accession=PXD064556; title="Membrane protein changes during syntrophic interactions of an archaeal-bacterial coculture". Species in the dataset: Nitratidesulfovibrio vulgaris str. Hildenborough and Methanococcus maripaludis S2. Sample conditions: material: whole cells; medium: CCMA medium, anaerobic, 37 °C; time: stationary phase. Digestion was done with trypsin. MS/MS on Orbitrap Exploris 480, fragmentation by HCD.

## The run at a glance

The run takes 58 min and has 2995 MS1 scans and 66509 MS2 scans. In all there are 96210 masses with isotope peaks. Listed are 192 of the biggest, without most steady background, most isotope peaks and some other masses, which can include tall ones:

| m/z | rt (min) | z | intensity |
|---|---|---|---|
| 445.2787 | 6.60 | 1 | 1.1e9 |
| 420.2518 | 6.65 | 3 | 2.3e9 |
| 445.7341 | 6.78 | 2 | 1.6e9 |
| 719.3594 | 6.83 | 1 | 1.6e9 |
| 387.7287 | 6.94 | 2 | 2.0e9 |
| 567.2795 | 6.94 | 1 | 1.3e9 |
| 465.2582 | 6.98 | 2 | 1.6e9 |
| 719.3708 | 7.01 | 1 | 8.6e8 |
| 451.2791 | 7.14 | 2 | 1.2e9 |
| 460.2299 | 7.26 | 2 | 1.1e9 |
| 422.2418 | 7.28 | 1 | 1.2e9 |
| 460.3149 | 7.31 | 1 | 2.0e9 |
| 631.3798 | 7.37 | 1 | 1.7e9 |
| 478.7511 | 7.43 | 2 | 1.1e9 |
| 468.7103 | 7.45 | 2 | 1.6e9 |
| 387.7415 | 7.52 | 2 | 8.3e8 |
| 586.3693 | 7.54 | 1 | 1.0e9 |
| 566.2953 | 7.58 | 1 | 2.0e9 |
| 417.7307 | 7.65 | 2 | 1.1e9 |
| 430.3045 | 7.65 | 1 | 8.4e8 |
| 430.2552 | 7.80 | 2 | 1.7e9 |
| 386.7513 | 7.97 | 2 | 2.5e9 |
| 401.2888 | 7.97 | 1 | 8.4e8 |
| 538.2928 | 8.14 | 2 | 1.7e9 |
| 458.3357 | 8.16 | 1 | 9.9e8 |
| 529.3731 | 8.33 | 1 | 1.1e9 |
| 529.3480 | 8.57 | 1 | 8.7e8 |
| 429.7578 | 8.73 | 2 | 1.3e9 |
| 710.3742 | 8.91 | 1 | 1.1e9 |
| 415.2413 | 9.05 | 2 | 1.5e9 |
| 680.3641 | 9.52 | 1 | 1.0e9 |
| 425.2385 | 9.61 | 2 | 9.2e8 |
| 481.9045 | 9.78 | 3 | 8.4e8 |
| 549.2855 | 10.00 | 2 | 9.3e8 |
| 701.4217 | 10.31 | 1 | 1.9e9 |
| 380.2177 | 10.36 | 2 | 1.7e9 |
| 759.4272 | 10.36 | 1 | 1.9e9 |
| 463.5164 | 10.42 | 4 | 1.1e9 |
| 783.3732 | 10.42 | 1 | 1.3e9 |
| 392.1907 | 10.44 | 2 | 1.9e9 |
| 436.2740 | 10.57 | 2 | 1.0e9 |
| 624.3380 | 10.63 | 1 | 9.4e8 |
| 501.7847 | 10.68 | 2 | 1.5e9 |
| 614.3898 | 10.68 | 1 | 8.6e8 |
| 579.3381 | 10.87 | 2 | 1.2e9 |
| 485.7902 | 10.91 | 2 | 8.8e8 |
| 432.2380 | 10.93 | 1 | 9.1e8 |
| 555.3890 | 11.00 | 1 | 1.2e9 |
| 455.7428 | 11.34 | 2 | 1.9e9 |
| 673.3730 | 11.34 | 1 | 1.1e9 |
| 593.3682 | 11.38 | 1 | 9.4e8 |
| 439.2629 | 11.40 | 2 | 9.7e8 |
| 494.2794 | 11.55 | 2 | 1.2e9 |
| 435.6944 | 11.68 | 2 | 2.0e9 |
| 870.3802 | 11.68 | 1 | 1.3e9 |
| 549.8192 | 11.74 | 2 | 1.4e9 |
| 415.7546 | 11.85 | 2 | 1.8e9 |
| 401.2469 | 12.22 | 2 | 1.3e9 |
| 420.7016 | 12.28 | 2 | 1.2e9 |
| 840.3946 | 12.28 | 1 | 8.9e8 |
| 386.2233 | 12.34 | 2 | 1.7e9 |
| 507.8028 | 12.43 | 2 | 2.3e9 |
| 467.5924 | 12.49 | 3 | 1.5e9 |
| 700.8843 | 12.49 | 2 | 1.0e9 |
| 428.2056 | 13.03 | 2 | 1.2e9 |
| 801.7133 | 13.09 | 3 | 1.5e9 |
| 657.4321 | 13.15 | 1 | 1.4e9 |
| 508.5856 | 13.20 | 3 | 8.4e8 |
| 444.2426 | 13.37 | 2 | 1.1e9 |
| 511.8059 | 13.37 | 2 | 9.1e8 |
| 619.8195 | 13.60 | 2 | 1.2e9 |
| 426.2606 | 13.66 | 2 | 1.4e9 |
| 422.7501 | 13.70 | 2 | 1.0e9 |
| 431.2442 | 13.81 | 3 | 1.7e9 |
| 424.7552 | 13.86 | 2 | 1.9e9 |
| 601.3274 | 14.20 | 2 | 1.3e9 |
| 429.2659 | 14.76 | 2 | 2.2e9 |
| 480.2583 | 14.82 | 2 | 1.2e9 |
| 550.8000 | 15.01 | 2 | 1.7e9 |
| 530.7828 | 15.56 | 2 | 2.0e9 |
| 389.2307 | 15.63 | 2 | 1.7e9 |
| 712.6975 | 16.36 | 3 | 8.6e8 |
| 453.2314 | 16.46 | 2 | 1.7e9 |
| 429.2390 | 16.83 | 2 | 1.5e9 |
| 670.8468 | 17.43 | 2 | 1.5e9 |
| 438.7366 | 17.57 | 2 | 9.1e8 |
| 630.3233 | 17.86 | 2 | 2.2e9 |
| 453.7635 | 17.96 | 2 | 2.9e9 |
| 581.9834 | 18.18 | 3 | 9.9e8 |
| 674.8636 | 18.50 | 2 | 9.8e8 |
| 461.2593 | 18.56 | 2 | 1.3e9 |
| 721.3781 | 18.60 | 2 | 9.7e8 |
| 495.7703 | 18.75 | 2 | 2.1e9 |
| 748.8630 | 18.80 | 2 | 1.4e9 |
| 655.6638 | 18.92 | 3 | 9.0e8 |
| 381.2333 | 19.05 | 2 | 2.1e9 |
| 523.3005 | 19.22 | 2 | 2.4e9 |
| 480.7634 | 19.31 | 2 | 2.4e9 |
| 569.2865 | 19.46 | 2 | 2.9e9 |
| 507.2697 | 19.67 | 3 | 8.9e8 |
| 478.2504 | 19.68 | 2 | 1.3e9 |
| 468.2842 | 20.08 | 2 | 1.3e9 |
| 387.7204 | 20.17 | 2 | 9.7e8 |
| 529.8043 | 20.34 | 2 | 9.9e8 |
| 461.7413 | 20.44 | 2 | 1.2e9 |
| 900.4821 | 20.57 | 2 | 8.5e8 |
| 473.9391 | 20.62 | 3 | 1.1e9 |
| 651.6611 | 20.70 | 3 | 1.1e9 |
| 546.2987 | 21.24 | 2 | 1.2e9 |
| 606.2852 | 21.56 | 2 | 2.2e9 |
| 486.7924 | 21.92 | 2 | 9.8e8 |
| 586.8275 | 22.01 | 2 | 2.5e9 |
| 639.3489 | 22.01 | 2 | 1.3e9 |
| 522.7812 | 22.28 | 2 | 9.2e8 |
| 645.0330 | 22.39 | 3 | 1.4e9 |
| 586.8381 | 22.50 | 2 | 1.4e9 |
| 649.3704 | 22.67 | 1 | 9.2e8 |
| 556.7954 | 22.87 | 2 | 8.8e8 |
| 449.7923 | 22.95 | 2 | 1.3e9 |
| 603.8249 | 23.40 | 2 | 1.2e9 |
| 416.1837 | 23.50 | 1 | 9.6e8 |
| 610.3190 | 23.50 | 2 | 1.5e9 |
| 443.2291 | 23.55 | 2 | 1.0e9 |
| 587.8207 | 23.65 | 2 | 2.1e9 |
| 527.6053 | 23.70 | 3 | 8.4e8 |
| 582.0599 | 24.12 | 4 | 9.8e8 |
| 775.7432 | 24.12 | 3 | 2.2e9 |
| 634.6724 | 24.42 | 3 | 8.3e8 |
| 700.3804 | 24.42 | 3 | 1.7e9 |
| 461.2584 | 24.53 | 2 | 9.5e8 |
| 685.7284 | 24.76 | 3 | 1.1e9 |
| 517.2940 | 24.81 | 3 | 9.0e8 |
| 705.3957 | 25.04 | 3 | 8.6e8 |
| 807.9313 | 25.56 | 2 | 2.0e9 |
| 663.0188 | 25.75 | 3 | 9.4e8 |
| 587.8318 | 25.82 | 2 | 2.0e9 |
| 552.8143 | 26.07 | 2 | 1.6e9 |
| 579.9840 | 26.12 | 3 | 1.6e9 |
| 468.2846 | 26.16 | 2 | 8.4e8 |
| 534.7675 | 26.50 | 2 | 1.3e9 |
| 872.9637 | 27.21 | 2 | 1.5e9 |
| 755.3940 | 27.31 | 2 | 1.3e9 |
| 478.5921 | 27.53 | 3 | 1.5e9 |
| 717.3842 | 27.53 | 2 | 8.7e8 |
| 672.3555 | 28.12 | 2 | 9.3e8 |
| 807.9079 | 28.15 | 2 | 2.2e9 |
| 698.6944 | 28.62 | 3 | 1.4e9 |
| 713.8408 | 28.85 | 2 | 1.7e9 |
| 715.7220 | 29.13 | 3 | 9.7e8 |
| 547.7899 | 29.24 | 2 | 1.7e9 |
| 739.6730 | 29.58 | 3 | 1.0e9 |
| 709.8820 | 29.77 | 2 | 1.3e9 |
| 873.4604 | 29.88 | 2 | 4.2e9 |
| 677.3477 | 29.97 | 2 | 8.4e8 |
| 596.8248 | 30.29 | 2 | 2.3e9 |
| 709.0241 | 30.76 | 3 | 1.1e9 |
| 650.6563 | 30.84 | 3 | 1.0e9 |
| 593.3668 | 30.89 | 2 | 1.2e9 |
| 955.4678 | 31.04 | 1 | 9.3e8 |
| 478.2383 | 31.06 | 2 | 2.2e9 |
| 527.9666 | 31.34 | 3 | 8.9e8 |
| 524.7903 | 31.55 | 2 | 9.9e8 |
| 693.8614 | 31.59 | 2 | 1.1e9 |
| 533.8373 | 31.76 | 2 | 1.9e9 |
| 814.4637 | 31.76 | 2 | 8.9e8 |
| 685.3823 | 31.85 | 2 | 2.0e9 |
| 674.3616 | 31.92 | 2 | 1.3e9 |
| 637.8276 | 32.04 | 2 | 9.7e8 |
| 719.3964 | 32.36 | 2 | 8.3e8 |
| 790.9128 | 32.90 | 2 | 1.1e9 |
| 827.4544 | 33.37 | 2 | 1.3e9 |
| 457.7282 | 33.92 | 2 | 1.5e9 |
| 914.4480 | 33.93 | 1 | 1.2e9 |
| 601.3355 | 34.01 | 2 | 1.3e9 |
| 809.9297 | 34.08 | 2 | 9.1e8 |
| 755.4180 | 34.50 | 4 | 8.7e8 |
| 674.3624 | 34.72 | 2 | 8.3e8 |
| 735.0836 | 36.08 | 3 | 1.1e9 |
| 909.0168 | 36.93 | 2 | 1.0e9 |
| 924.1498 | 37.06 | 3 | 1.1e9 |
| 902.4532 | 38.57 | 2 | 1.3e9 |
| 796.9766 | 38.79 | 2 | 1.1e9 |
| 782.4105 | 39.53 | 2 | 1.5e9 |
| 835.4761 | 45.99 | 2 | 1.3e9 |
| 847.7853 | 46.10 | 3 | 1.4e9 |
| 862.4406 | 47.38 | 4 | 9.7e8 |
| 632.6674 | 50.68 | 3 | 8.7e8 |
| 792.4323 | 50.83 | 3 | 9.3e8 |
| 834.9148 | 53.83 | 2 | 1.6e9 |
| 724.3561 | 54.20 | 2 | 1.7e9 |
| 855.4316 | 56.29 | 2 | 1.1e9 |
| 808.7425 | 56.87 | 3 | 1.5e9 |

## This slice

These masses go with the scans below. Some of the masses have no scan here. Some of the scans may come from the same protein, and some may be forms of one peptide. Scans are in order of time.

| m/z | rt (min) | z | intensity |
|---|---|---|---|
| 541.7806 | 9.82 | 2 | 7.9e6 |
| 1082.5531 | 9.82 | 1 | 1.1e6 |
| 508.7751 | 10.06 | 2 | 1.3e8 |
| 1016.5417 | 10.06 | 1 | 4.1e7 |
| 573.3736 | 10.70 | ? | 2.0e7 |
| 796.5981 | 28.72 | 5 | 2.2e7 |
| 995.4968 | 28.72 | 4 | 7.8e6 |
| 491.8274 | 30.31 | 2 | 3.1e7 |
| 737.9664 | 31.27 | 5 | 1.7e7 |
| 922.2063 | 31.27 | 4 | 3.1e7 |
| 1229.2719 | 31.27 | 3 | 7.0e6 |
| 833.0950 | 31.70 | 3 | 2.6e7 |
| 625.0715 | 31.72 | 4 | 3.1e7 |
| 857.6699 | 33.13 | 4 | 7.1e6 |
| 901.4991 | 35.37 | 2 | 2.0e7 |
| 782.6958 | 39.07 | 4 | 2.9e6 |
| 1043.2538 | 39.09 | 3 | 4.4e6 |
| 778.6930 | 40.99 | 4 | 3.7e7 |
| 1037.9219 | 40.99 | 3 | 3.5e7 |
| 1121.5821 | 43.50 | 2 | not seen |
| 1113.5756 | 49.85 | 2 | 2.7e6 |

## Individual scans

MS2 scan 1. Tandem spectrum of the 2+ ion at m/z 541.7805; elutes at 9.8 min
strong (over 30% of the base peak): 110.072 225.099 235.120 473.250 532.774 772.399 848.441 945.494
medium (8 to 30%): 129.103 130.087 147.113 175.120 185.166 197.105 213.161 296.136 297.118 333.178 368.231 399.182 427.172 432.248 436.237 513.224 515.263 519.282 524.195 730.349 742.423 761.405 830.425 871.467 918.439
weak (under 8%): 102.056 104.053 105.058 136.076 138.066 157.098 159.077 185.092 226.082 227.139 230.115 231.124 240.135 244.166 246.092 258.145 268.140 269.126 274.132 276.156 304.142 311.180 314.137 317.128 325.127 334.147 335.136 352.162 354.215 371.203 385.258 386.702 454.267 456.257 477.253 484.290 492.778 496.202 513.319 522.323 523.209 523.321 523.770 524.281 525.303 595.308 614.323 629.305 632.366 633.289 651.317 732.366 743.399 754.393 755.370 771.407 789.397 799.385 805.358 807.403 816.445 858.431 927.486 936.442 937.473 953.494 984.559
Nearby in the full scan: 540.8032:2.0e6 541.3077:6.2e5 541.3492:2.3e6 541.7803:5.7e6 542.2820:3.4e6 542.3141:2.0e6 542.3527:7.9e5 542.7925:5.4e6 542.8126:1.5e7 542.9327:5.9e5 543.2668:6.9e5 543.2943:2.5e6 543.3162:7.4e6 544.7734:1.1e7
Likeliest peptide: HPSELSVGEK
How sure: secure, 99%
Could also be: nothing close
From: Methyl coenzyme M reductase, component A2 (atwA, Q6LZK7, Methanococcus maripaludis)
Peak identities:
imm(H) 110.072
precursor-H2O²⁺ 532.774
y9 945.494
b2 235.120
y9²⁺ 473.250
y8 848.441
y1-H2O 129.103
y1 147.113
y3 333.178
y1-NH3 130.087
y7 761.405
b9-H2O 918.439
y5 519.282
y8-H2O 830.425
y4 432.248
y6 632.366
b8-H2O 789.397
b9 936.442
y9-H2O 927.486
y2-H2O 258.145
imm(E) 102.056
b7-H2O 732.366
b8 807.403
b6 651.317
internal PS 185.092
y2 276.156
internal PSE 314.137
y7-H2O 743.399
internal VG 157.098
b3-H2O 304.142

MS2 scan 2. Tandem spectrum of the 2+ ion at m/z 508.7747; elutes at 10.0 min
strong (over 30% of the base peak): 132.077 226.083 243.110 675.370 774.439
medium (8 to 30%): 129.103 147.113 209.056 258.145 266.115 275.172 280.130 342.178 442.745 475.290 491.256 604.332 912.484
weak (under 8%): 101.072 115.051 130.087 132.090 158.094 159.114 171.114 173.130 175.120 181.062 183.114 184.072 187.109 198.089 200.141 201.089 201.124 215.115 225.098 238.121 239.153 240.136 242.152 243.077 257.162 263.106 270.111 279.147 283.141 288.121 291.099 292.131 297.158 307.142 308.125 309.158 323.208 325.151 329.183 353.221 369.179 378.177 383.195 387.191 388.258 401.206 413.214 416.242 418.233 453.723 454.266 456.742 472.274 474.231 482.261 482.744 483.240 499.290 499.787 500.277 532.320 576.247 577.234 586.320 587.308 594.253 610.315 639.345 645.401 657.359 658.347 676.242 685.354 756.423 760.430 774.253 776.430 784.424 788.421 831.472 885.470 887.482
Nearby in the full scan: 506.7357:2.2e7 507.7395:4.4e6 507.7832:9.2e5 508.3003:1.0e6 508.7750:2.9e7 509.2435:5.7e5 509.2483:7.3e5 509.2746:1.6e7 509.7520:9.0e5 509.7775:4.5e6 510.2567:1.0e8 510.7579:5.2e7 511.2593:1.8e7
Likeliest peptide: NQVAESIQK
How sure: secure, 99%
Could also be: nothing close
From: Methyl coenzyme M reductase, component A2 (atwA, Q6LZK7, Methanococcus maripaludis)
Peak identities:
y6 675.370
y7 774.439
b2 243.110
b2-NH3 226.083
y4 475.290
y5 604.332
y2 275.172
b3 342.178
y2-NH3 258.145
y8-H2O²⁺ 442.745
y1-H2O 129.103
y1 147.113
y2-H2O 257.162
y3 388.258
y8-NH3 885.470
b3-NH3 325.151
internal AES 288.121
y1-NH3 130.087
a2 215.115
imm(Q) 101.072
y5-H2O 586.320
y6-H2O²⁺ 329.183
y6-H2O 657.359
internal VAES 387.191
y6-NH3 658.347
internal AE 201.089
internal AESI 401.206
internal AES-H2O 270.111
y7-H2O 756.423
internal IQ 242.152
b2-H2O 225.098
internal SI-H2O 183.114
internal SI 201.124
y5-NH3 587.308
b4 413.214
internal SI-CO 173.130
internal VA 171.114

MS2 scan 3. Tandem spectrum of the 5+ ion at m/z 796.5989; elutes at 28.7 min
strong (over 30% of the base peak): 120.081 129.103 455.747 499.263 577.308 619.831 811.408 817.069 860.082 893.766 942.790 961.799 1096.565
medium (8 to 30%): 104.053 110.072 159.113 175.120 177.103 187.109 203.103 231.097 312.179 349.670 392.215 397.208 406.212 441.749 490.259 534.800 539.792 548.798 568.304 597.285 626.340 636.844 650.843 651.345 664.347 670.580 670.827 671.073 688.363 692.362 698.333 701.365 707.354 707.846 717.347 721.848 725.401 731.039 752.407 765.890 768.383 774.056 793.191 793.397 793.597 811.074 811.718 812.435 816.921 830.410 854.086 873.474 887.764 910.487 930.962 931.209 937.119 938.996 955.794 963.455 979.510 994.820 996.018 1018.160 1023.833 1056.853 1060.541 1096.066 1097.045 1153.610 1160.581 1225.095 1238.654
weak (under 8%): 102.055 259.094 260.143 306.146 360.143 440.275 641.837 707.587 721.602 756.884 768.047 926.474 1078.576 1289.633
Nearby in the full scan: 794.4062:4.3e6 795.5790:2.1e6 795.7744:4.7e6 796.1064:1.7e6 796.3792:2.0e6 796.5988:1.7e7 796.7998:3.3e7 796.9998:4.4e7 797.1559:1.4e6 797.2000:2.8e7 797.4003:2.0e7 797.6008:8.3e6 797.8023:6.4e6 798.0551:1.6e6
Likeliest peptide: MKAEHTLVSVGFTEEEAENMLEKHPSELSVGEKHR
How sure: secure, 99%
Could also be: nothing close
From: Methyl coenzyme M reductase, component A2 (atwA, Q6LZK7, Methanococcus maripaludis)
Peak identities:
y25³⁺ 961.799
y23³⁺ 893.766
y22³⁺ 860.082
y21³⁺ 817.069
y11²⁺ 619.831
b9²⁺ 499.263
imm(F) 120.081
y19²⁺+i 1096.565
b11²⁺ 577.308
b8²⁺ 455.747
y24³⁺ 942.790
y27³⁺ 1023.833
b9-H2O²⁺ 490.259
y20³⁺ 774.056
y19³⁺ 731.039
b10²⁺ 548.798
y5 626.340
precursor-NH3⁵⁺+i 793.397
b8 910.487
b7²⁺ 406.212
b10-H2O²⁺ 539.792
y19²⁺ 1096.066
b12²⁺+i 651.345
b12²⁺ 650.843
y7 812.435
y18³⁺ 707.354
b13²⁺ 701.365
imm(M) 104.053
y11 1238.654
precursor-NH3⁵⁺ 793.191
b11 1153.610
y17²⁺ 996.018
y15²⁺ 873.474
y18²⁺ 1060.541
internal VS-CO 159.113
y12²⁺ 688.363
y1 175.120
y13²⁺ 752.407
internal TE 231.097
y26³⁺ 994.820
y20²⁺ 1160.581
b9-H2O 979.510
precursor-NH3⁵⁺+2i 793.597
y21²⁺ 1225.095
b13-H2O²⁺ 692.362
b6 698.333
b14²⁺ 765.890
y28³⁺ 1056.853
internal VS 187.109
y16²⁺ 938.996
b5 597.285
b15²⁺ 830.410
imm(H) 110.072
y17³⁺ 664.347
b6²⁺ 349.670
b11-H2O²⁺ 568.304
internal TE-CO 203.103
y2 312.179
b7-H2O²⁺ 397.208
imm(E) 102.055
b2 260.143
internal TEE 360.143
b10-H2O 1078.576
internal EE 259.094
y22²⁺ 1289.633
b14-H2O²⁺ 756.884
y3 440.275
b12-H2O²⁺ 641.837
internal GFT 306.146

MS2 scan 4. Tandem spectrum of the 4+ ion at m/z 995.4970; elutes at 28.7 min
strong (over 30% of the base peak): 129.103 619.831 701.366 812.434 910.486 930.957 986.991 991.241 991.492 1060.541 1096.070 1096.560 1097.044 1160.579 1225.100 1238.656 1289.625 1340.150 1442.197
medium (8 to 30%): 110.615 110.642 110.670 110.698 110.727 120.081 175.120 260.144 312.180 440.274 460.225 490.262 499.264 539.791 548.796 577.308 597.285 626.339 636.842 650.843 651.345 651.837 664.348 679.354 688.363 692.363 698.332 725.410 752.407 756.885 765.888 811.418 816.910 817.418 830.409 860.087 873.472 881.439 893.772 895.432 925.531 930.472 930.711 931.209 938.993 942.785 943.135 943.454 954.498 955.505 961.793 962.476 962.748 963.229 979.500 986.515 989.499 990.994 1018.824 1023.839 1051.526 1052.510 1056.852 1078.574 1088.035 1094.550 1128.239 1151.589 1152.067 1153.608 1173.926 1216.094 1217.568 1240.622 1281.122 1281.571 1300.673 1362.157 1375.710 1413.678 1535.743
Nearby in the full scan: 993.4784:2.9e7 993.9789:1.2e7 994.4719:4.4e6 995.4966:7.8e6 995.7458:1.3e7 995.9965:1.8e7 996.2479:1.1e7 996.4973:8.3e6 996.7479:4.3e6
Same neutral mass as scan 3, at another charge and at about the same time. Shared peaks include scan 3's y21²⁺, y22²⁺, y22³⁺, y23³⁺, y24³⁺, y25³⁺, y27³⁺ and y28³⁺.
Likeliest peptide: MKAEHTLVSVGFTEEEAENMLEKHPSELSVGEKHR
How sure: secure, 99%
Could also be: nothing close
From: Methyl coenzyme M reductase, component A2 (atwA, Q6LZK7, Methanococcus maripaludis)
Peak identities:
precursor-NH3⁴⁺+i 991.492
precursor-NH3⁴⁺ 991.241
y11²⁺ 619.831
y19²⁺ 1096.070
y11 1238.656
y20²⁺ 1160.579
y18²⁺ 1060.541
y21²⁺ 1225.100
b8 910.486
y22²⁺ 1289.625
y33⁴⁺+i 930.957
y23²⁺ 1340.150
y25²⁺ 1442.197
b13²⁺ 701.366
y7 812.434
b12²⁺+i 651.345
y1 175.120
precursor-H2O⁴⁺ 990.994
b5 597.285
y5 626.339
y15²⁺ 873.472
b11²⁺ 577.308
b7 811.418
b15²⁺ 830.409
imm(F) 120.081
y13²⁺ 752.407
b11 1153.608
b14²⁺ 765.888
b12²⁺ 650.843
b6 698.332
y23³⁺ 893.772
y25³⁺ 961.793
y12²⁺ 688.363
y28³⁺ 1056.852
b14-H2O²⁺ 756.885
y33⁴⁺+2i 931.209
b24-H2O²⁺ 1362.157
y16²⁺ 938.993
y22-NH3²⁺ 1281.122
b13-H2O²⁺ 692.363
y27³⁺ 1023.839
y16-NH3²⁺ 930.472
y31³⁺ 1173.926
b4 460.225
b10-H2O 1078.574
y8 925.531
y12 1375.710
y33³⁺ 1240.622
y24²⁺ 1413.678
b2 260.144
b9²⁺ 499.264
y22³⁺ 860.087
b12 1300.673
y17³⁺ 664.348
y3 440.274
b10²⁺ 548.796
b27³⁺ 1018.824
y20-NH3²⁺ 1152.067
y6 725.410
y18-H2O²⁺ 1051.526
y30³⁺ 1128.239
b9-H2O²⁺ 490.262
y33⁴⁺ 930.711
b10-H2O²⁺ 539.791
y29³⁺ 1094.550
y2 312.180
y12-H2O²⁺ 679.354
y21-H2O²⁺ 1216.094
b9-H2O 979.500
y24³⁺ 942.785

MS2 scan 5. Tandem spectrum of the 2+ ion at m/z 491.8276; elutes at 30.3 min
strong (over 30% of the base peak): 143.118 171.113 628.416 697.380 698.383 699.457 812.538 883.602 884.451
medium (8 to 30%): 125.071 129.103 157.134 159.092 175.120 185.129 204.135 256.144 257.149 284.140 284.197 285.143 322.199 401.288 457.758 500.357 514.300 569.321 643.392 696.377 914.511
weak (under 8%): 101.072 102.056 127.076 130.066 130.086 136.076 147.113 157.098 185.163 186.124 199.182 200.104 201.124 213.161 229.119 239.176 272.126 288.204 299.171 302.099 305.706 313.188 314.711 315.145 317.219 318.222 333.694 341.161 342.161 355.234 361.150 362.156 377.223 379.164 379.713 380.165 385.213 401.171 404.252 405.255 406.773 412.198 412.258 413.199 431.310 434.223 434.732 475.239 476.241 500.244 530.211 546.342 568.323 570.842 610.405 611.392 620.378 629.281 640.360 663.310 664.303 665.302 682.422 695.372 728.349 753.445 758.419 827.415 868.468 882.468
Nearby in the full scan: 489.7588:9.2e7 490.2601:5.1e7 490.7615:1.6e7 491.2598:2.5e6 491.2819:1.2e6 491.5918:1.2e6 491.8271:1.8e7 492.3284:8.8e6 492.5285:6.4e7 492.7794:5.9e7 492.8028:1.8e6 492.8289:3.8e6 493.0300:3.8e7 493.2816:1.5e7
Likeliest peptide: VALAQVLIR
How sure: secure, 99%
Could also be: nothing close
From: Methyl coenzyme M reductase, component A2 (atwA, Q6LZK7, Methanococcus maripaludis)
Peak identities:
y6 699.457
y7 812.538
y5 628.416
b2 171.113
a2 143.118
y4 500.357
y1 175.120
y3 401.288
b3 284.197
y2 288.204
y6-NH3 682.422
y5-NH3 611.392
internal LAQ 313.188
imm(Q) 101.072
internal LAQV 412.258
y7²⁺ 406.773
b4 355.234
internal AQV 299.171
y5²⁺ 314.711
Probable co-eluting peptide: VGDEVEVVILGVDPDKKR (4+), giving b2 157.098, b3 272.126, b4 401.171, y3 431.310, b6 629.281, y5 643.392, b7 728.349, y6 758.419, b8 827.415, y8 914.511

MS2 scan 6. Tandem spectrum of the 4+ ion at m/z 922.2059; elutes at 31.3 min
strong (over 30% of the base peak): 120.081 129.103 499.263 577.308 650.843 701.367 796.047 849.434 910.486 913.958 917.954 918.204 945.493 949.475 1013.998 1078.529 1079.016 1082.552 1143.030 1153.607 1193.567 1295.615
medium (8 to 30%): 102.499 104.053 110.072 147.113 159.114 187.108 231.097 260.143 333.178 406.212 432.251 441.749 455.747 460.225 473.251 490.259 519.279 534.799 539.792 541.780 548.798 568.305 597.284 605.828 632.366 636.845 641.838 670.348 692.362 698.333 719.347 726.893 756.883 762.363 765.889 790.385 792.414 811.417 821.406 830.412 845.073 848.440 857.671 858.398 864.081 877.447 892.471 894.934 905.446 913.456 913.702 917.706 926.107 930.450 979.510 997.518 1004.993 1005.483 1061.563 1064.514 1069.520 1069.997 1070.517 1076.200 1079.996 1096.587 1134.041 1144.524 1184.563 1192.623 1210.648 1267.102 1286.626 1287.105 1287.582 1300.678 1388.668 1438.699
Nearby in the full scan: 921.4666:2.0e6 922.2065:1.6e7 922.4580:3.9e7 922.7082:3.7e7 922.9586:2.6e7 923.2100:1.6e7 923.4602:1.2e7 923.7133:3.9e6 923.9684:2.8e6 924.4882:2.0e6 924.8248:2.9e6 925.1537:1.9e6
Relative to scan 3, the neutral mass is about 293.16 Da lighter. Shared peaks include scan 3's b9²⁺, b10²⁺, b11, b11²⁺, b12²⁺, b13²⁺, b14²⁺ and b15²⁺. Moved by the same mass, divided by the ion's charge: that scan's y3 to 147.113 (y1 here), y5 to 333.178 (y3 here), y7 to 519.279 (y5 here), y11 to 945.493 (y9 here), y11²⁺ to 473.251 (y9²⁺ here).
Likeliest peptide: MKAEHTLVSVGFTEEEAENMLEKHPSELSVGEK
How sure: secure, 99%
Could also be: nothing close
From: Methyl coenzyme M reductase, component A2 (atwA, Q6LZK7, Methanococcus maripaludis)
Peak identities:
y21²⁺ 1193.567
y9 945.493
y17²⁺ 949.475
y18²⁺ 1013.998
y20²⁺ 1143.030
y23²⁺ 1295.615
y16²⁺ 913.958
precursor-NH3⁴⁺ 917.954
b11²⁺ 577.308
y1-H2O 129.103
precursor-NH3⁴⁺+i 918.204
imm(F) 120.081
b8 910.486
b9²⁺ 499.263
b13²⁺ 701.367
y21³⁺ 796.047
b12²⁺ 650.843
b11 1153.607
y15²⁺ 849.434
y10 1082.552
b9 997.518
b14²⁺ 765.889
b10 1096.587
b9-H2O²⁺ 490.259
y9²⁺ 473.251
b13-H2O²⁺ 692.362
b7 811.417
precursor-H2O⁴⁺ 917.706
b15²⁺ 830.412
b10²⁺ 548.798
b10-H2O²⁺ 539.792
b8²⁺ 455.747
y22²⁺ 1267.102
y23³⁺ 864.081
y3 333.178
y19-NH3²⁺ 1069.997
b12 1300.678
b14-H2O²⁺ 756.883
b16²⁺ 894.934
y20-H2O²⁺ 1134.041
y25²⁺ 1388.668
y18-NH3²⁺ 1005.483
b5 597.284
y5 519.279
y19-H2O²⁺ 1069.520
y22³⁺ 845.073
b9-H2O 979.510
y23-NH3²⁺ 1287.105
y1 147.113
b6 698.333
imm(H) 110.072
y18-H2O²⁺ 1004.993
b7²⁺ 406.212
internal TE 231.097
imm(M) 104.053
y20³⁺ 762.363
y11 1210.648
y16-NH3²⁺ 905.446
y21-H2O²⁺ 1184.563
y25³⁺ 926.107
b2 260.143
b11-H2O²⁺ 568.305
y12²⁺ 670.348
y10²⁺ 541.780
y6 632.366
y19³⁺ 719.347
y14²⁺ 792.414
internal VS-CO 159.114
y29³⁺ 1076.200
b12-H2O²⁺ 641.838
b17²⁺ 930.450
b15-H2O²⁺ 821.406
y13²⁺ 726.893
internal VS 187.108
y11²⁺ 605.828
y4 432.251
y8 848.440
b4 460.225
b8-H2O 892.471

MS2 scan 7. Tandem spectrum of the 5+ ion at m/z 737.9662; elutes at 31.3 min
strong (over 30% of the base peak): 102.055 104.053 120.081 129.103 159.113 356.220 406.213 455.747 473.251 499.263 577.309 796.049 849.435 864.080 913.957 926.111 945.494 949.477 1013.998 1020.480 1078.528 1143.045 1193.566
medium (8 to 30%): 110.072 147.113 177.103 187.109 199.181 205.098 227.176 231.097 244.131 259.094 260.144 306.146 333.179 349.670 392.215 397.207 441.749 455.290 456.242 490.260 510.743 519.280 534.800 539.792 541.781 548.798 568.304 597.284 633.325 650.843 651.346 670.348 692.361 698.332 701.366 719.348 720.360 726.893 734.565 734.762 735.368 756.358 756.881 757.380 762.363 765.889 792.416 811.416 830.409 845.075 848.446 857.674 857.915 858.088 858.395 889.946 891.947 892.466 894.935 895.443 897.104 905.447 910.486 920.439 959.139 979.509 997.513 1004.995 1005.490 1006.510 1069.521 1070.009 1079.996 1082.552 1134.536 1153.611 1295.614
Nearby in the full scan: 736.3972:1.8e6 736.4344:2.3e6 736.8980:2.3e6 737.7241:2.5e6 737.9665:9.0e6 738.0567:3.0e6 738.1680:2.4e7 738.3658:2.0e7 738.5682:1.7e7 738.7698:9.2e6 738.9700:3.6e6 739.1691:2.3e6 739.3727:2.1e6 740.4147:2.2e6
The same neutral mass as scan 6, in a different charge state and at about the same time. The peaks in common include that scan's y20²⁺, y20³⁺, y21²⁺, y21³⁺, y22³⁺, y23²⁺, y23³⁺ and y25³⁺.
Likeliest peptide: MKAEHTLVSVGFTEEEAENMLEKHPSELSVGEK
How sure: secure, 99%
Could also be: nothing close
From: Methyl coenzyme M reductase, component A2 (atwA, Q6LZK7, Methanococcus maripaludis)
Peak identities:
y1-H2O 129.103
y23³⁺ 864.080
y9 945.494
y17²⁺ 949.477
imm(F) 120.081
imm(E) 102.055
y19²⁺ 1078.528
y15²⁺ 849.435
y18²⁺ 1013.998
imm(M) 104.053
y16²⁺ 913.957
y9²⁺ 473.251
y21²⁺ 1193.566
y21³⁺ 796.049
b8²⁺ 455.747
internal VS-CO 159.113
b7²⁺ 406.213
y20²⁺ 1143.045
b9²⁺ 499.263
y25³⁺ 926.111
b11²⁺ 577.309
b12²⁺+i 651.346
b9-H2O²⁺ 490.260
b8 910.486
y13²⁺ 726.893
b7 811.416
y23²⁺ 1295.614
y10 1082.552
internal GF-CO 177.103
b13-H2O²⁺ 692.361
b6²⁺ 349.670
precursor-NH3⁵⁺ 734.565
b12²⁺ 650.843
b9 997.513
y22³⁺ 845.075
y24³⁺ 897.104
b14²⁺ 765.889
internal VS 187.109
b15²⁺ 830.409
b5 597.284
b13²⁺ 701.366
b10-H2O²⁺ 539.792
imm(H) 110.072
b7-H2O²⁺ 397.207
y18-NH3²⁺ 1005.490
internal TE 231.097
y20³⁺ 762.363
y3 333.179
y8 848.446
b10²⁺ 548.798
precursor-NH3⁵⁺+i 734.762
y12²⁺ 670.348
y19-NH3²⁺ 1070.009
y14²⁺ 792.416
b6 698.332
y1 147.113
b16²⁺+i 895.443
internal EE 259.094
y19³⁺ 719.348
b9-H2O 979.509
y26³⁺ 959.139
b14-NH3²⁺ 757.380
y17³⁺ 633.325
b2 260.144
y16-NH3²⁺ 905.447
y5 519.280
y18-H2O²⁺ 1004.995
b11 1153.611
internal GF 205.098
b14-H2O²⁺ 756.881
y20-NH3²⁺ 1134.536
internal SVG 244.131
y10²⁺ 541.781
b11-H2O²⁺ 568.304
b16²⁺ 894.935
y19-H2O²⁺ 1069.521
internal GFT 306.146

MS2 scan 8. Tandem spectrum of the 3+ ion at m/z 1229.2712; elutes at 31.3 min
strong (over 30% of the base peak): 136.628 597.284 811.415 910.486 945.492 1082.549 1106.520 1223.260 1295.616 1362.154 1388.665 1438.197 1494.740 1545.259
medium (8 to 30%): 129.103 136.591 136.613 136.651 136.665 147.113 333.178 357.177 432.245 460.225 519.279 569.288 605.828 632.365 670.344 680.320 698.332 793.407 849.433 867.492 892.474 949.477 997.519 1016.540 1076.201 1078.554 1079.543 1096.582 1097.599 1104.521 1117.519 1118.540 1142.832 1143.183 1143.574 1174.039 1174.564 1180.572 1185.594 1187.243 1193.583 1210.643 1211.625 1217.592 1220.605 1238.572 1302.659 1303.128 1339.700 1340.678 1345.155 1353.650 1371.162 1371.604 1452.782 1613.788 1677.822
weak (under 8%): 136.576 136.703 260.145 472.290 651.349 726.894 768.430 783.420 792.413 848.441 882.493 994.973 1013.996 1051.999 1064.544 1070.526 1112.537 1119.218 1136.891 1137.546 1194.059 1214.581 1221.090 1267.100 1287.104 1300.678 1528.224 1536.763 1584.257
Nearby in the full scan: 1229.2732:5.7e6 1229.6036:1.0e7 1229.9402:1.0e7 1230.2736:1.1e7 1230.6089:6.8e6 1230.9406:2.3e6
The same neutral mass as scan 6, at another charge and at about the same time. The peaks in common include scan 6's y13²⁺, y14²⁺, y15²⁺, y17²⁺, y18²⁺, y22²⁺, y23²⁺ and y25²⁺.
Likeliest peptide: MKAEHTLVSVGFTEEEAENMLEKHPSELSVGEK
How sure: secure, 99%
Could also be: nothing close
From: Methyl coenzyme M reductase, component A2 (atwA, Q6LZK7, Methanococcus maripaludis)
Peak identities:
y9 945.492
precursor-H2O³⁺ 1223.260
b8 910.486
y25²⁺ 1388.665
y10 1082.549
b24-H2O²⁺ 1362.154
b5 597.284
y23²⁺ 1295.616
b7 811.415
y26²⁺ 1438.197
y28²⁺ 1545.259
y27²⁺ 1494.740
b6 698.332
y3 333.178
b10 1096.582
y5 519.279
y15²⁺ 849.433
y11 1210.643
y1-H2O 129.103
y24²⁺ 1345.155
b22²⁺ 1238.572
b4 460.225
y6 632.365
y29²⁺ 1613.788
b9 997.519
b20²⁺ 1117.519
y4 432.245
y12 1339.700
b7-H2O 793.407
y17²⁺ 949.477
a5 569.288
y12²⁺ 670.344
b8-H2O 892.474
b6-H2O 680.320
b21²⁺ 1174.039
y1 147.113
b24²⁺ 1371.162
y11²⁺ 605.828
y32³⁺ 1185.594
y13 1452.782
y8 848.441
a7 783.420
y14²⁺ 792.413
y30³⁺ 1119.218
b19²⁺ 1051.999
y10-H2O 1064.544
b2 260.145
b12 1300.678
y13²⁺ 726.894
y22²⁺ 1267.100
y18²⁺ 1013.996
a8 882.493
b28²⁺ 1584.257
y28-NH3²⁺ 1536.763
y23-NH3²⁺ 1287.104
b18²⁺ 994.973

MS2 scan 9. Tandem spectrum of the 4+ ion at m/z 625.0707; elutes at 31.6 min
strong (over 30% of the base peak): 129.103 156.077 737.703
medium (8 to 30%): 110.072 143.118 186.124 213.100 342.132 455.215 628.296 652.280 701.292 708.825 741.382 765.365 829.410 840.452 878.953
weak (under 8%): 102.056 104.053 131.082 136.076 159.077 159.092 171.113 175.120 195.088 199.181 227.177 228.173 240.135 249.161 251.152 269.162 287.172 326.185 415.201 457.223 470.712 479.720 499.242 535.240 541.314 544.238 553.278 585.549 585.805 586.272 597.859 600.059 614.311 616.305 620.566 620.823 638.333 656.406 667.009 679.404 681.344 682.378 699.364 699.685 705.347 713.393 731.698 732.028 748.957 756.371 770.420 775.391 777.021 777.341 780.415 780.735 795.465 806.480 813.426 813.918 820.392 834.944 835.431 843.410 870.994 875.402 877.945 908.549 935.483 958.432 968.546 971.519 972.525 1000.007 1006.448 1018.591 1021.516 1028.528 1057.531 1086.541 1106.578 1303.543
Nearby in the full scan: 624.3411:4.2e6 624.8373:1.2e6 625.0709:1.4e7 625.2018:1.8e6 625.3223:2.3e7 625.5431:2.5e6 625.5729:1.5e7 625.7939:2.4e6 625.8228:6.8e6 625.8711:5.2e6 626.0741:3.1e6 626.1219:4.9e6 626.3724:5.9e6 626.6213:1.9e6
Likeliest peptide: TGKPDEIVKILSEEEKDEMIGH
How sure: secure, 99%
Could also be: nothing close
From: Methyl coenzyme M reductase, component A2 (atwA, Q6LZK7, Methanococcus maripaludis)
Peak identities:
y19³⁺ 737.703
y1 156.077
y2 213.100
y12²⁺ 708.825
y14²⁺ 829.410
y13²⁺ 765.365
imm(H) 110.072
internal GK 186.124
b8 840.452
y11²⁺ 652.280
b7 741.382
y6 701.292
b6 628.296
y15²⁺ 878.953
internal IG-CO 143.118
internal PDEI 455.215
internal PDE 342.132
b3 287.172
precursor-NH3⁴⁺ 620.823
y3 326.185
y5 586.272
y7²⁺ 415.201
y20⁴⁺+i 585.805
y4 457.223
y14³⁺ 553.278
b10²⁺ 541.314
y8²⁺ 479.720
imm(E) 102.056
precursor-H2O⁴⁺ 620.566
internal PDEIVK 682.378
internal IG 171.113
y8-H2O²⁺ 470.712
imm(M) 104.053
y17²⁺ 1000.007
y11 1303.543
b11²⁺ 597.859
b9 968.546
b14²⁺ 770.420
y17³⁺ 667.009
b2 159.077
y20⁴⁺ 585.549
y2-H2O 195.088
b15²⁺ 834.944
b3-H2O 269.162
internal IL-CO 199.181
y9²⁺ 544.238
y9-H2O²⁺ 535.240
b19²⁺ 1086.541
y13-H2O²⁺ 756.371
y18²⁺ 1057.531
y16²⁺ 935.483
internal IL 227.177
y18³⁺ 705.347
a2 131.082
internal VK 228.173
y14-H2O²⁺ 820.392
y8 958.432

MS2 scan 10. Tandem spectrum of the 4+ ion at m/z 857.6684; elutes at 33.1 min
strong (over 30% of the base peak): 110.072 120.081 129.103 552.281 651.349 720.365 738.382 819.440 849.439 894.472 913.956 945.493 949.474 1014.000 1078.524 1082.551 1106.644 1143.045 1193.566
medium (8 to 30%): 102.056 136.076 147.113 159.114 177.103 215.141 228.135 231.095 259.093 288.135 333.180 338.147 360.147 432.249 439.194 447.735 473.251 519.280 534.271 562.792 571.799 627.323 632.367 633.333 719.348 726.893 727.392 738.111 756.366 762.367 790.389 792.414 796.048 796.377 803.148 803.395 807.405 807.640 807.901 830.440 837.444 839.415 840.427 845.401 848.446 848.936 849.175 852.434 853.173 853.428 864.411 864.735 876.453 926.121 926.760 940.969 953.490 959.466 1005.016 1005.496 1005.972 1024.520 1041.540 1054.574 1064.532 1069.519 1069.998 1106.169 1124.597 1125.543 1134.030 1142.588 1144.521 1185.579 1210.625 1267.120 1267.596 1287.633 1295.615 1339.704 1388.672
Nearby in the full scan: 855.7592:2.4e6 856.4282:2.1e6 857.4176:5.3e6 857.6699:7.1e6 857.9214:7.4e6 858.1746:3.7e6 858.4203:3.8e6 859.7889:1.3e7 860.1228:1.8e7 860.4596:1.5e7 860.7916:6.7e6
Likeliest peptide: AEHTLVSVGFTEEEAENMLEKHPSELSVGEK via the M+1 peak
How sure: secure, 99%
Could also be: nothing close
From: Methyl coenzyme M reductase, component A2 (atwA, Q6LZK7, Methanococcus maripaludis)
Peak identities:
imm(F) 120.081
y9 945.493
y17²⁺ 949.474
b7-H2O 720.365
y19²⁺ 1078.524
b9 894.472
y18²⁺ 1014.000
y21²⁺ 1193.566
b6 651.349
y15²⁺ 849.439
y20²⁺ 1143.045
y1-H2O 129.103
b8-H2O 819.440
y16²⁺ 913.956
imm(H) 110.072
b7 738.382
b5 552.281
y10 1082.551
y9²⁺ 473.251
y23²⁺ 1295.615
b4 439.194
b10 1041.540
b3 338.147
y21³⁺+i 796.377
precursor-NH3⁴⁺ 853.173
precursor-NH3⁴⁺+i 853.428
y8 848.446
y15-H2O²⁺ 840.427
b5-H2O 534.271
imm(E) 102.056
y1 147.113
y18-NH3²⁺ 1005.496
y19-NH3²⁺ 1069.998
y19-H2O²⁺ 1069.519
b11²⁺ 571.799
b6-H2O 633.333
y3 333.180
b8 837.444
y14²⁺ 792.414
y20-H2O²⁺ 1134.030
y5 519.280
y21³⁺ 796.048
b9-H2O 876.453
b11-H2O²⁺ 562.792
y13²⁺+i 727.392
y10-H2O 1064.532
y20³⁺ 762.367
y25³⁺ 926.121
b9²⁺ 447.735
y13²⁺ 726.893
internal EE 259.093
y19³⁺ 719.348
y25²⁺ 1388.672
y8-H2O 830.440
internal TL 215.141
b14-H2O²⁺ 756.366
b12-H2O²⁺ 627.323
y6 632.367
b11 1142.588
y22²⁺ 1267.120
y17-NH3²⁺ 940.969
y29⁴⁺ 807.405
b11-H2O 1124.597
y12 1339.704
y4 432.249

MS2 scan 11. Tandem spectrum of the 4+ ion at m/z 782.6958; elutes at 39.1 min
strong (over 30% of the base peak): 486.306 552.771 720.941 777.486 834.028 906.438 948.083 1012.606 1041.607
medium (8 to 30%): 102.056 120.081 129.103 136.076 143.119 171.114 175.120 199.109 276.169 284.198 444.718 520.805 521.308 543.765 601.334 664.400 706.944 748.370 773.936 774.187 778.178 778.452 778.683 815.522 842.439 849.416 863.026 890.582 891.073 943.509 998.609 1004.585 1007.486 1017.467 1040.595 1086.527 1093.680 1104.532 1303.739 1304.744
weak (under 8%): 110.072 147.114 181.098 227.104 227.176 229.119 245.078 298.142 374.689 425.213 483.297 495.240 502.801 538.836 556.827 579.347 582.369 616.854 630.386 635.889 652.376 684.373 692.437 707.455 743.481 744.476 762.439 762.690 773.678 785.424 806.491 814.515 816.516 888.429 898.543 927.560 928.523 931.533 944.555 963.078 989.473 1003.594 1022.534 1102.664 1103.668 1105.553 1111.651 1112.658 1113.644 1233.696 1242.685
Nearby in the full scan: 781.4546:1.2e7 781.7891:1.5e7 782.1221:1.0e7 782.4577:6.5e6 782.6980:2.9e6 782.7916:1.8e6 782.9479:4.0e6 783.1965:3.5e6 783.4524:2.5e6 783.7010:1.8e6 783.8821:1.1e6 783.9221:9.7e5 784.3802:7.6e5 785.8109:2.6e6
Relative to scan 5, the neutral mass is about 2145.11 Da heavier. Recurring here: that scan's b2, b3 and y1.
Likeliest peptide: VALAQVLIREPHLILLDEPTGTM(+15.99)DPITR
How sure: probable, 90%
Could also be: nothing close
From: Methyl coenzyme M reductase, component A2 (atwA, Q6LZK7, Methanococcus maripaludis)
Peak identities:
b18²⁺ 1012.606
y4 486.306
b17²⁺ 948.083
y10²⁺ 552.771
b14²⁺ 777.486
b15²⁺ 834.028
y8 906.438
b13²⁺ 720.941
b12²⁺ 664.400
b2 171.114
y5 601.334
y10-H2O²⁺ 543.765
y6 748.370
y9 1007.486
imm(E) 102.056
b10 1093.680
y7 849.416
y10-H2O 1086.527
a2 143.119
y8-CH4SO 842.439
y1 175.120
y8-H2O²⁺ 444.718
internal PT 199.109
y10 1104.532
b3 284.198
precursor-H2O⁴⁺ 778.178
y2 276.169
b18-H2O²⁺ 1003.594
internal EP 227.104
y9-H2O 989.473
b20²⁺ 1111.651
internal LD 229.119
y8-H2O 888.429
imm(H) 110.072
y7²⁺ 425.213
y6-CH4SO 684.373
b10-NH3²⁺ 538.836
y6²⁺ 374.689
internal PT-H2O 181.098
internal LI 227.176
b6 582.369
b5 483.297
y9-H2O²⁺ 495.240
internal DE 245.078
y7-CH4SO 785.424

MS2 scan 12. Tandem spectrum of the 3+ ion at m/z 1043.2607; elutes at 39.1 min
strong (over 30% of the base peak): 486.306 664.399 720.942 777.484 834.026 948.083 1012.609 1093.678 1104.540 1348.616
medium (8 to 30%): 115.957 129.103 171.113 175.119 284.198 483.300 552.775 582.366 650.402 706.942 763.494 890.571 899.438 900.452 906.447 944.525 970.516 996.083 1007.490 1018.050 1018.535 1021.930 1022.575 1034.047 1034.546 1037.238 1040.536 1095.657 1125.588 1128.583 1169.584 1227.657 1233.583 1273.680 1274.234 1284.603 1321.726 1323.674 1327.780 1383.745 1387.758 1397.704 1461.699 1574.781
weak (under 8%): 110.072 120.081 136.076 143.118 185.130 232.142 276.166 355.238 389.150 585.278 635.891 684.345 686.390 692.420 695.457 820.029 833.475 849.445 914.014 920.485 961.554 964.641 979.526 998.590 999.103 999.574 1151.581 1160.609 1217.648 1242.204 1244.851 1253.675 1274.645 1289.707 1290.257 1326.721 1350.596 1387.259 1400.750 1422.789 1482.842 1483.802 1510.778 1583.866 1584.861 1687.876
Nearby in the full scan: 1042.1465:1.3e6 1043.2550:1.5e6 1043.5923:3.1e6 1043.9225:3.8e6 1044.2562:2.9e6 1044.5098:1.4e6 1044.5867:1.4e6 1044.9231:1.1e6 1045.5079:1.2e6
Same neutral mass as scan 11, at another charge and at about the same time. Shared peaks include that scan's b18²⁺, y1, y2, y4, y8, y9, y10 and y10²⁺.
Likeliest peptide: VALAQVLIREPHLILLDEPTGTM(+15.99)DPITR
How sure: probable, 90%
Could also be: nothing close
From: Methyl coenzyme M reductase, component A2 (atwA, Q6LZK7, Methanococcus maripaludis)
Peak identities:
b12²⁺ 664.399
b13²⁺ 720.942
b14²⁺ 777.484
b15²⁺ 834.026
y10 1104.540
y4 486.306
b18²⁺ 1012.609
b17²⁺ 948.083
b10 1093.678
y12 1348.616
b16²⁺ 890.571
y11 1233.583
y13 1461.699
y10²⁺ 552.775
y14 1574.781
b3 284.198
y22²⁺ 1273.680
b2 171.113
precursor-H2O³⁺ 1037.238
b24²⁺ 1321.726
y11-CH4SO 1169.584
y1 175.119
b12 1327.780
y8 906.447
y13-CH4SO 1397.704
y24²⁺+i 1387.758
b6 582.366
y18²⁺ 1018.050
b5 483.300
y9 1007.490
b9 964.641
imm(H) 110.072
a2 143.118
b4 355.238
y14-CH4SO 1510.778
b7 695.457
y20²⁺ 1160.609
y15 1687.876
y24²⁺ 1387.259
y25²⁺ 1422.789
internal AL 185.130
y2 276.166
Probable co-eluting peptide: EMGALTVGVVTKPFFFEGR (2+), giving y2 232.142, b4 389.150, y9 1128.583, y10 1227.657, y11 1326.721, y12 1383.745, y14 1583.866

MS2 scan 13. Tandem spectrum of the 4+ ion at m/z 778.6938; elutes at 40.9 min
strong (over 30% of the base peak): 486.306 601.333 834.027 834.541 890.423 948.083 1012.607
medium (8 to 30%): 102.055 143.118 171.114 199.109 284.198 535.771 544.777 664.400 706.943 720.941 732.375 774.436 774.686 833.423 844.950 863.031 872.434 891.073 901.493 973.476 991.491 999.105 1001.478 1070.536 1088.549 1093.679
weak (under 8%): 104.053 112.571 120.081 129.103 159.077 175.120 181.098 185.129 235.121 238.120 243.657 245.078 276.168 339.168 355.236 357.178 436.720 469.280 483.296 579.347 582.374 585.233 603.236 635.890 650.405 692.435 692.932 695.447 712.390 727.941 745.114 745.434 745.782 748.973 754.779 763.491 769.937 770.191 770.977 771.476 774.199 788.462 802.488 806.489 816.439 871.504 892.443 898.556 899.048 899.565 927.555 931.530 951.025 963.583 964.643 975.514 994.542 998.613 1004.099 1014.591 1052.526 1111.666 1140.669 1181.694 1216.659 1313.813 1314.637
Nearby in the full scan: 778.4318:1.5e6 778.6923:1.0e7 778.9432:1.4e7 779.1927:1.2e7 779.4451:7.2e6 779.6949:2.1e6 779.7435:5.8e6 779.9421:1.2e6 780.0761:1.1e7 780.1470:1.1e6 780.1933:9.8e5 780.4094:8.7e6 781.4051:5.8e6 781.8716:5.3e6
Against scan 11, this peptide measures about 16.01 Da lighter. The peaks in common include scan 11's b13²⁺, b15²⁺, b17²⁺, b18²⁺, y1, y2, y4 and y5. Moved by the same mass, divided by the ion's charge: that scan's y6 to 732.375, y7 to 833.423, y9 to 991.491, y10 to 1088.549, y10²⁺ to 544.777.
Likeliest peptide: VALAQVLIREPHLILLDEPTGTMDPITR
How sure: secure, 99%
Could also be: nothing close
From: Methyl coenzyme M reductase, component A2 (atwA, Q6LZK7, Methanococcus maripaludis)
Peak identities:
y4 486.306
b18²⁺ 1012.607
b17²⁺ 948.083
y5 601.333
b15²⁺ 834.027
y6 732.375
b2 171.114
y10²⁺ 544.777
b13²⁺ 720.941
b12²⁺ 664.400
y9 991.491
y10-H2O²⁺ 535.771
y7 833.423
y10-H2O 1070.536
b10 1093.679
imm(E) 102.055
a2 143.118
precursor-NH3⁴⁺+i 774.686
y10 1088.549
precursor-NH3⁴⁺ 774.436
b3 284.198
internal PT 199.109
y8-H2O 872.434
y9-H2O 973.476
y4²⁺ 243.657
y1 175.120
internal PT-H2O 181.098
imm(M) 104.053
y8-H2O²⁺ 436.720
b4 355.236
b5 483.296
b18-NH3²⁺ 1004.099
y2 276.168
internal DE 245.078
b9 964.643
y4-NH3 469.280
b22-H2O²⁺ 1181.694
b7 695.447
internal TG 159.077
internal AL 185.129
internal PTGT 357.178
internal PH 235.121

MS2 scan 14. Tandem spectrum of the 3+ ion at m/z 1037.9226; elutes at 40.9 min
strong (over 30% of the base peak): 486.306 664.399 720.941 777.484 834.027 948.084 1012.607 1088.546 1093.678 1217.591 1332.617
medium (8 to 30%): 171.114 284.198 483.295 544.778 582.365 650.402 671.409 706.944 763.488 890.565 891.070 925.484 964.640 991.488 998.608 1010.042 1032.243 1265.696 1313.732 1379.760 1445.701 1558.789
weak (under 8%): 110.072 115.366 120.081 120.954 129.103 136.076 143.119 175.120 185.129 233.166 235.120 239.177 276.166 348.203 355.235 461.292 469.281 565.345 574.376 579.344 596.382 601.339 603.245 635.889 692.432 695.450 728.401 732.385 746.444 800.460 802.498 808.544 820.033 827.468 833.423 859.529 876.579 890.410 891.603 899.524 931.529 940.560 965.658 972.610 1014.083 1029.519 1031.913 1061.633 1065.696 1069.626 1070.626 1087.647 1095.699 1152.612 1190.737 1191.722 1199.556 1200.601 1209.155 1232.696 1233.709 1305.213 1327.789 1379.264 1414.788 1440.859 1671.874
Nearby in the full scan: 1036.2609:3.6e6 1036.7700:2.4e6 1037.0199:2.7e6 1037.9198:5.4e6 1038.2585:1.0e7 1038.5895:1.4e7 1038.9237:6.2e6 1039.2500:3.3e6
Same neutral mass as scan 13, in a different charge state and at about the same time. Shared peaks include that scan's y1, y2, y4, y5, y7, y9, y10 and y10²⁺.
Likeliest peptide: VALAQVLIREPHLILLDEPTGTMDPITR
How sure: secure, 99%
Could also be: nothing close
From: Methyl coenzyme M reductase, component A2 (atwA, Q6LZK7, Methanococcus maripaludis)
Peak identities:
y10 1088.546
y4 486.306
b12²⁺ 664.399
b14²⁺ 777.484
b13²⁺ 720.941
b15²⁺ 834.027
b17²⁺ 948.084
b18²⁺ 1012.607
y12 1332.617
y11 1217.591
b10 1093.678
y13 1445.701
b16²⁺+i 891.070
y14 1558.789
b16²⁺ 890.565
b24²⁺ 1313.732
b3 284.198
y10²⁺ 544.778
precursor-NH3³⁺ 1032.243
y24²⁺+i 1379.760
b2 171.114
b5 483.295
y22²⁺ 1265.696
y9 991.488
b6 582.365
y18²⁺ 1010.042
b9 964.640
y15 1671.874
b4 355.235
b7 695.450
b12 1327.789
y1 175.120
precursor-H2O³⁺ 1031.913
y21²⁺ 1209.155
internal PH 235.120
y24²⁺ 1379.264
y25²⁺ 1414.788
y20²⁺ 1152.612
y5 601.339
imm(H) 110.072
internal PHLI 461.292
y7 833.423
internal PTGTMD 603.245
internal PHLIL 574.376
a2 143.119
y4-NH3 469.281
b11 1190.737
internal PHL 348.203
b24-NH3²⁺ 1305.213
y2 276.166
internal AL 185.129

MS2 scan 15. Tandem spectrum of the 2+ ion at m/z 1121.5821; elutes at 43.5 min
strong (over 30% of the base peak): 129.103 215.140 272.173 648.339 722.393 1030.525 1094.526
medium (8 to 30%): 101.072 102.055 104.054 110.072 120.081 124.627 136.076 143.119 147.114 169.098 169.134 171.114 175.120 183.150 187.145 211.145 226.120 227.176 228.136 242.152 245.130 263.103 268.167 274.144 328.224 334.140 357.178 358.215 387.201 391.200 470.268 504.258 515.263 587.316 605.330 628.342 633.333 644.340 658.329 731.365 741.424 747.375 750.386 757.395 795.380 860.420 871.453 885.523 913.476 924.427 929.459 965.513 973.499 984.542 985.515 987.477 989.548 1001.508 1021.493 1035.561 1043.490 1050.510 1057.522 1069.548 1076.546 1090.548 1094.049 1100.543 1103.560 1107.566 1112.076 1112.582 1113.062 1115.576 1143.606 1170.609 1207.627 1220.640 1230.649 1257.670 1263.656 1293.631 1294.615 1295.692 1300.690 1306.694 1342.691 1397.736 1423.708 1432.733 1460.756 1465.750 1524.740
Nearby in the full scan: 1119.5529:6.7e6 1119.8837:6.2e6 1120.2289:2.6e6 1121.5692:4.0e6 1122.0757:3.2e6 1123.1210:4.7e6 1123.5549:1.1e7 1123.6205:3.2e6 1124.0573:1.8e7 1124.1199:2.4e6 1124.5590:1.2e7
Likeliest peptide: TILYNLTESIGLEM(+15.99)PGEFAK
How sure: secure, 99%
Could also be: nothing close
From: Methyl coenzyme M reductase, component A2 (atwA, Q6LZK7, Methanococcus maripaludis)
Peak identities:
y10 1094.526
y6 648.339
b2 215.140
y1-H2O 129.103
y10-CH4SO 1030.525
imm(Y) 136.076
imm(F) 120.081
y14 1524.740
y12 1294.615
precursor-H2O²⁺ 1112.582
b3 328.224
y7 795.380
internal LYN 391.200
a2 187.145
internal GEF 334.140
y11 1207.627
y13 1423.708
y8 924.427
y9-CH4SO 973.499
y12-CH4SO 1230.649
precursor-NH3²⁺ 1113.062
y8-CH4SO 860.420
b5 605.330
b5-H2O 587.316
y11-CH4SO 1143.606
y1 147.114
b9 1035.561
imm(M) 104.054
imm(E) 102.055

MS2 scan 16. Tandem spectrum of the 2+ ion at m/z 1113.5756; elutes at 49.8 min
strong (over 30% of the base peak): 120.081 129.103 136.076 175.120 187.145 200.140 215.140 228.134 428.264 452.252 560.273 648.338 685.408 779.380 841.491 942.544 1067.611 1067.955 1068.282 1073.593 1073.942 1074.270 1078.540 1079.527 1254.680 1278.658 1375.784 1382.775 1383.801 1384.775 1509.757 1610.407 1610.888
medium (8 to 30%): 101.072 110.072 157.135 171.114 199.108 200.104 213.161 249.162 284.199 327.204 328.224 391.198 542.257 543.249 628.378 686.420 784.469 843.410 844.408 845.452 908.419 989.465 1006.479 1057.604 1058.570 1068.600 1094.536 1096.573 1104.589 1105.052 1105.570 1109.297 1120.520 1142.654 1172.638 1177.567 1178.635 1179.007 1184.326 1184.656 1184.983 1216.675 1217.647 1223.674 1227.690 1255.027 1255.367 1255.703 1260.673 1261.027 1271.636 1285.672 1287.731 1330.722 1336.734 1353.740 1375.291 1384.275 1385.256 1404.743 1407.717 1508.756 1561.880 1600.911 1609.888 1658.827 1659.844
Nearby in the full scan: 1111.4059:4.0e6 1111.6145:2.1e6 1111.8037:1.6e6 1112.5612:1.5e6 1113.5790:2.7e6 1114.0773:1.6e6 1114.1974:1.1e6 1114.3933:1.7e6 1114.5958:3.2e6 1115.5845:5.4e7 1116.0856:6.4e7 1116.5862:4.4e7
Compared with scan 15, the neutral mass is about 16.01 Da lighter. Recurring here: that scan's b2, b3 and y6. Shifted by that mass: scan 15's y7 to 779.380, y8 to 908.419, y13 to 1407.717, y14 to 1508.756.
Likeliest peptide: TILYNLTESIGLEMPGEFAK
How sure: probable, 90%
Could also be: nothing close
From: Methyl coenzyme M reductase, component A2 (atwA, Q6LZK7, Methanococcus maripaludis)
Peak identities:
y6 648.338
y1-H2O 129.103
y10 1078.540
imm(Y) 136.076
b2 215.140
imm(F) 120.081
y2-H2O 200.140
a2 187.145
y14+i 1509.757
y12 1278.658
y7 779.380
b3 328.224
precursor-H2O²⁺ 1104.589
y13 1407.717
y14 1508.756
precursor-NH3²⁺ 1105.052
y8 908.419
b15-NH3 1658.827

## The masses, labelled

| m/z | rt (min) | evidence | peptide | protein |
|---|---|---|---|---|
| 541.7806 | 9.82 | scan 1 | HPSELSVGEK | atwA |
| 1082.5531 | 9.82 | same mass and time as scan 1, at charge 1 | HPSELSVGEK | atwA |
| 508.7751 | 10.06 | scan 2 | NQVAESIQK | atwA |
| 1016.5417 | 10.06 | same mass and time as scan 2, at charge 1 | NQVAESIQK | atwA |
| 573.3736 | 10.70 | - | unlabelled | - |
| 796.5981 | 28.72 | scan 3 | MKAEHTLVSVGFTEEEAENMLEKHPSELSVGEKHR | atwA |
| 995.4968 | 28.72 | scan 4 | MKAEHTLVSVGFTEEEAENMLEKHPSELSVGEKHR | atwA |
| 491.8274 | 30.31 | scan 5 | VALAQVLIR | atwA |
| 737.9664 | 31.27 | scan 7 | MKAEHTLVSVGFTEEEAENMLEKHPSELSVGEK | atwA |
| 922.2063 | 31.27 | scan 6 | MKAEHTLVSVGFTEEEAENMLEKHPSELSVGEK | atwA |
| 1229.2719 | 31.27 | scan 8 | MKAEHTLVSVGFTEEEAENMLEKHPSELSVGEK | atwA |
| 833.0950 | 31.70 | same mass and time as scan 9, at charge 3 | TGKPDEIVKILSEEEKDEMIGH | atwA |
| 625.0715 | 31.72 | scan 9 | TGKPDEIVKILSEEEKDEMIGH | atwA |
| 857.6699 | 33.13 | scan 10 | AEHTLVSVGFTEEEAENMLEKHPSELSVGEK via the M+1 peak | atwA |
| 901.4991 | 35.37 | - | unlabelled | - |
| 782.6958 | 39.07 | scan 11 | VALAQVLIREPHLILLDEPTGTM(+15.99)DPITR | atwA |
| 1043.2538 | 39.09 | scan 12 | VALAQVLIREPHLILLDEPTGTM(+15.99)DPITR | atwA |
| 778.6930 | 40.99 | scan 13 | VALAQVLIREPHLILLDEPTGTMDPITR | atwA |
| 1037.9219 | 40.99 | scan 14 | VALAQVLIREPHLILLDEPTGTMDPITR | atwA |
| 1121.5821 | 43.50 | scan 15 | TILYNLTESIGLEM(+15.99)PGEFAK | atwA |
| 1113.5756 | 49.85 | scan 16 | TILYNLTESIGLEMPGEFAK | atwA |

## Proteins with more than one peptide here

- Scans 1, 2, 3, 4, 5, 6, 7, 8, 9, 10, 11, 12, 13, 14, 15 and 16: 9 peptides of Methyl coenzyme M reductase, component A2 (atwA, Q6LZK7, Methanococcus maripaludis). These scans cover residues 382-473 and 510-531 of its 531 residues.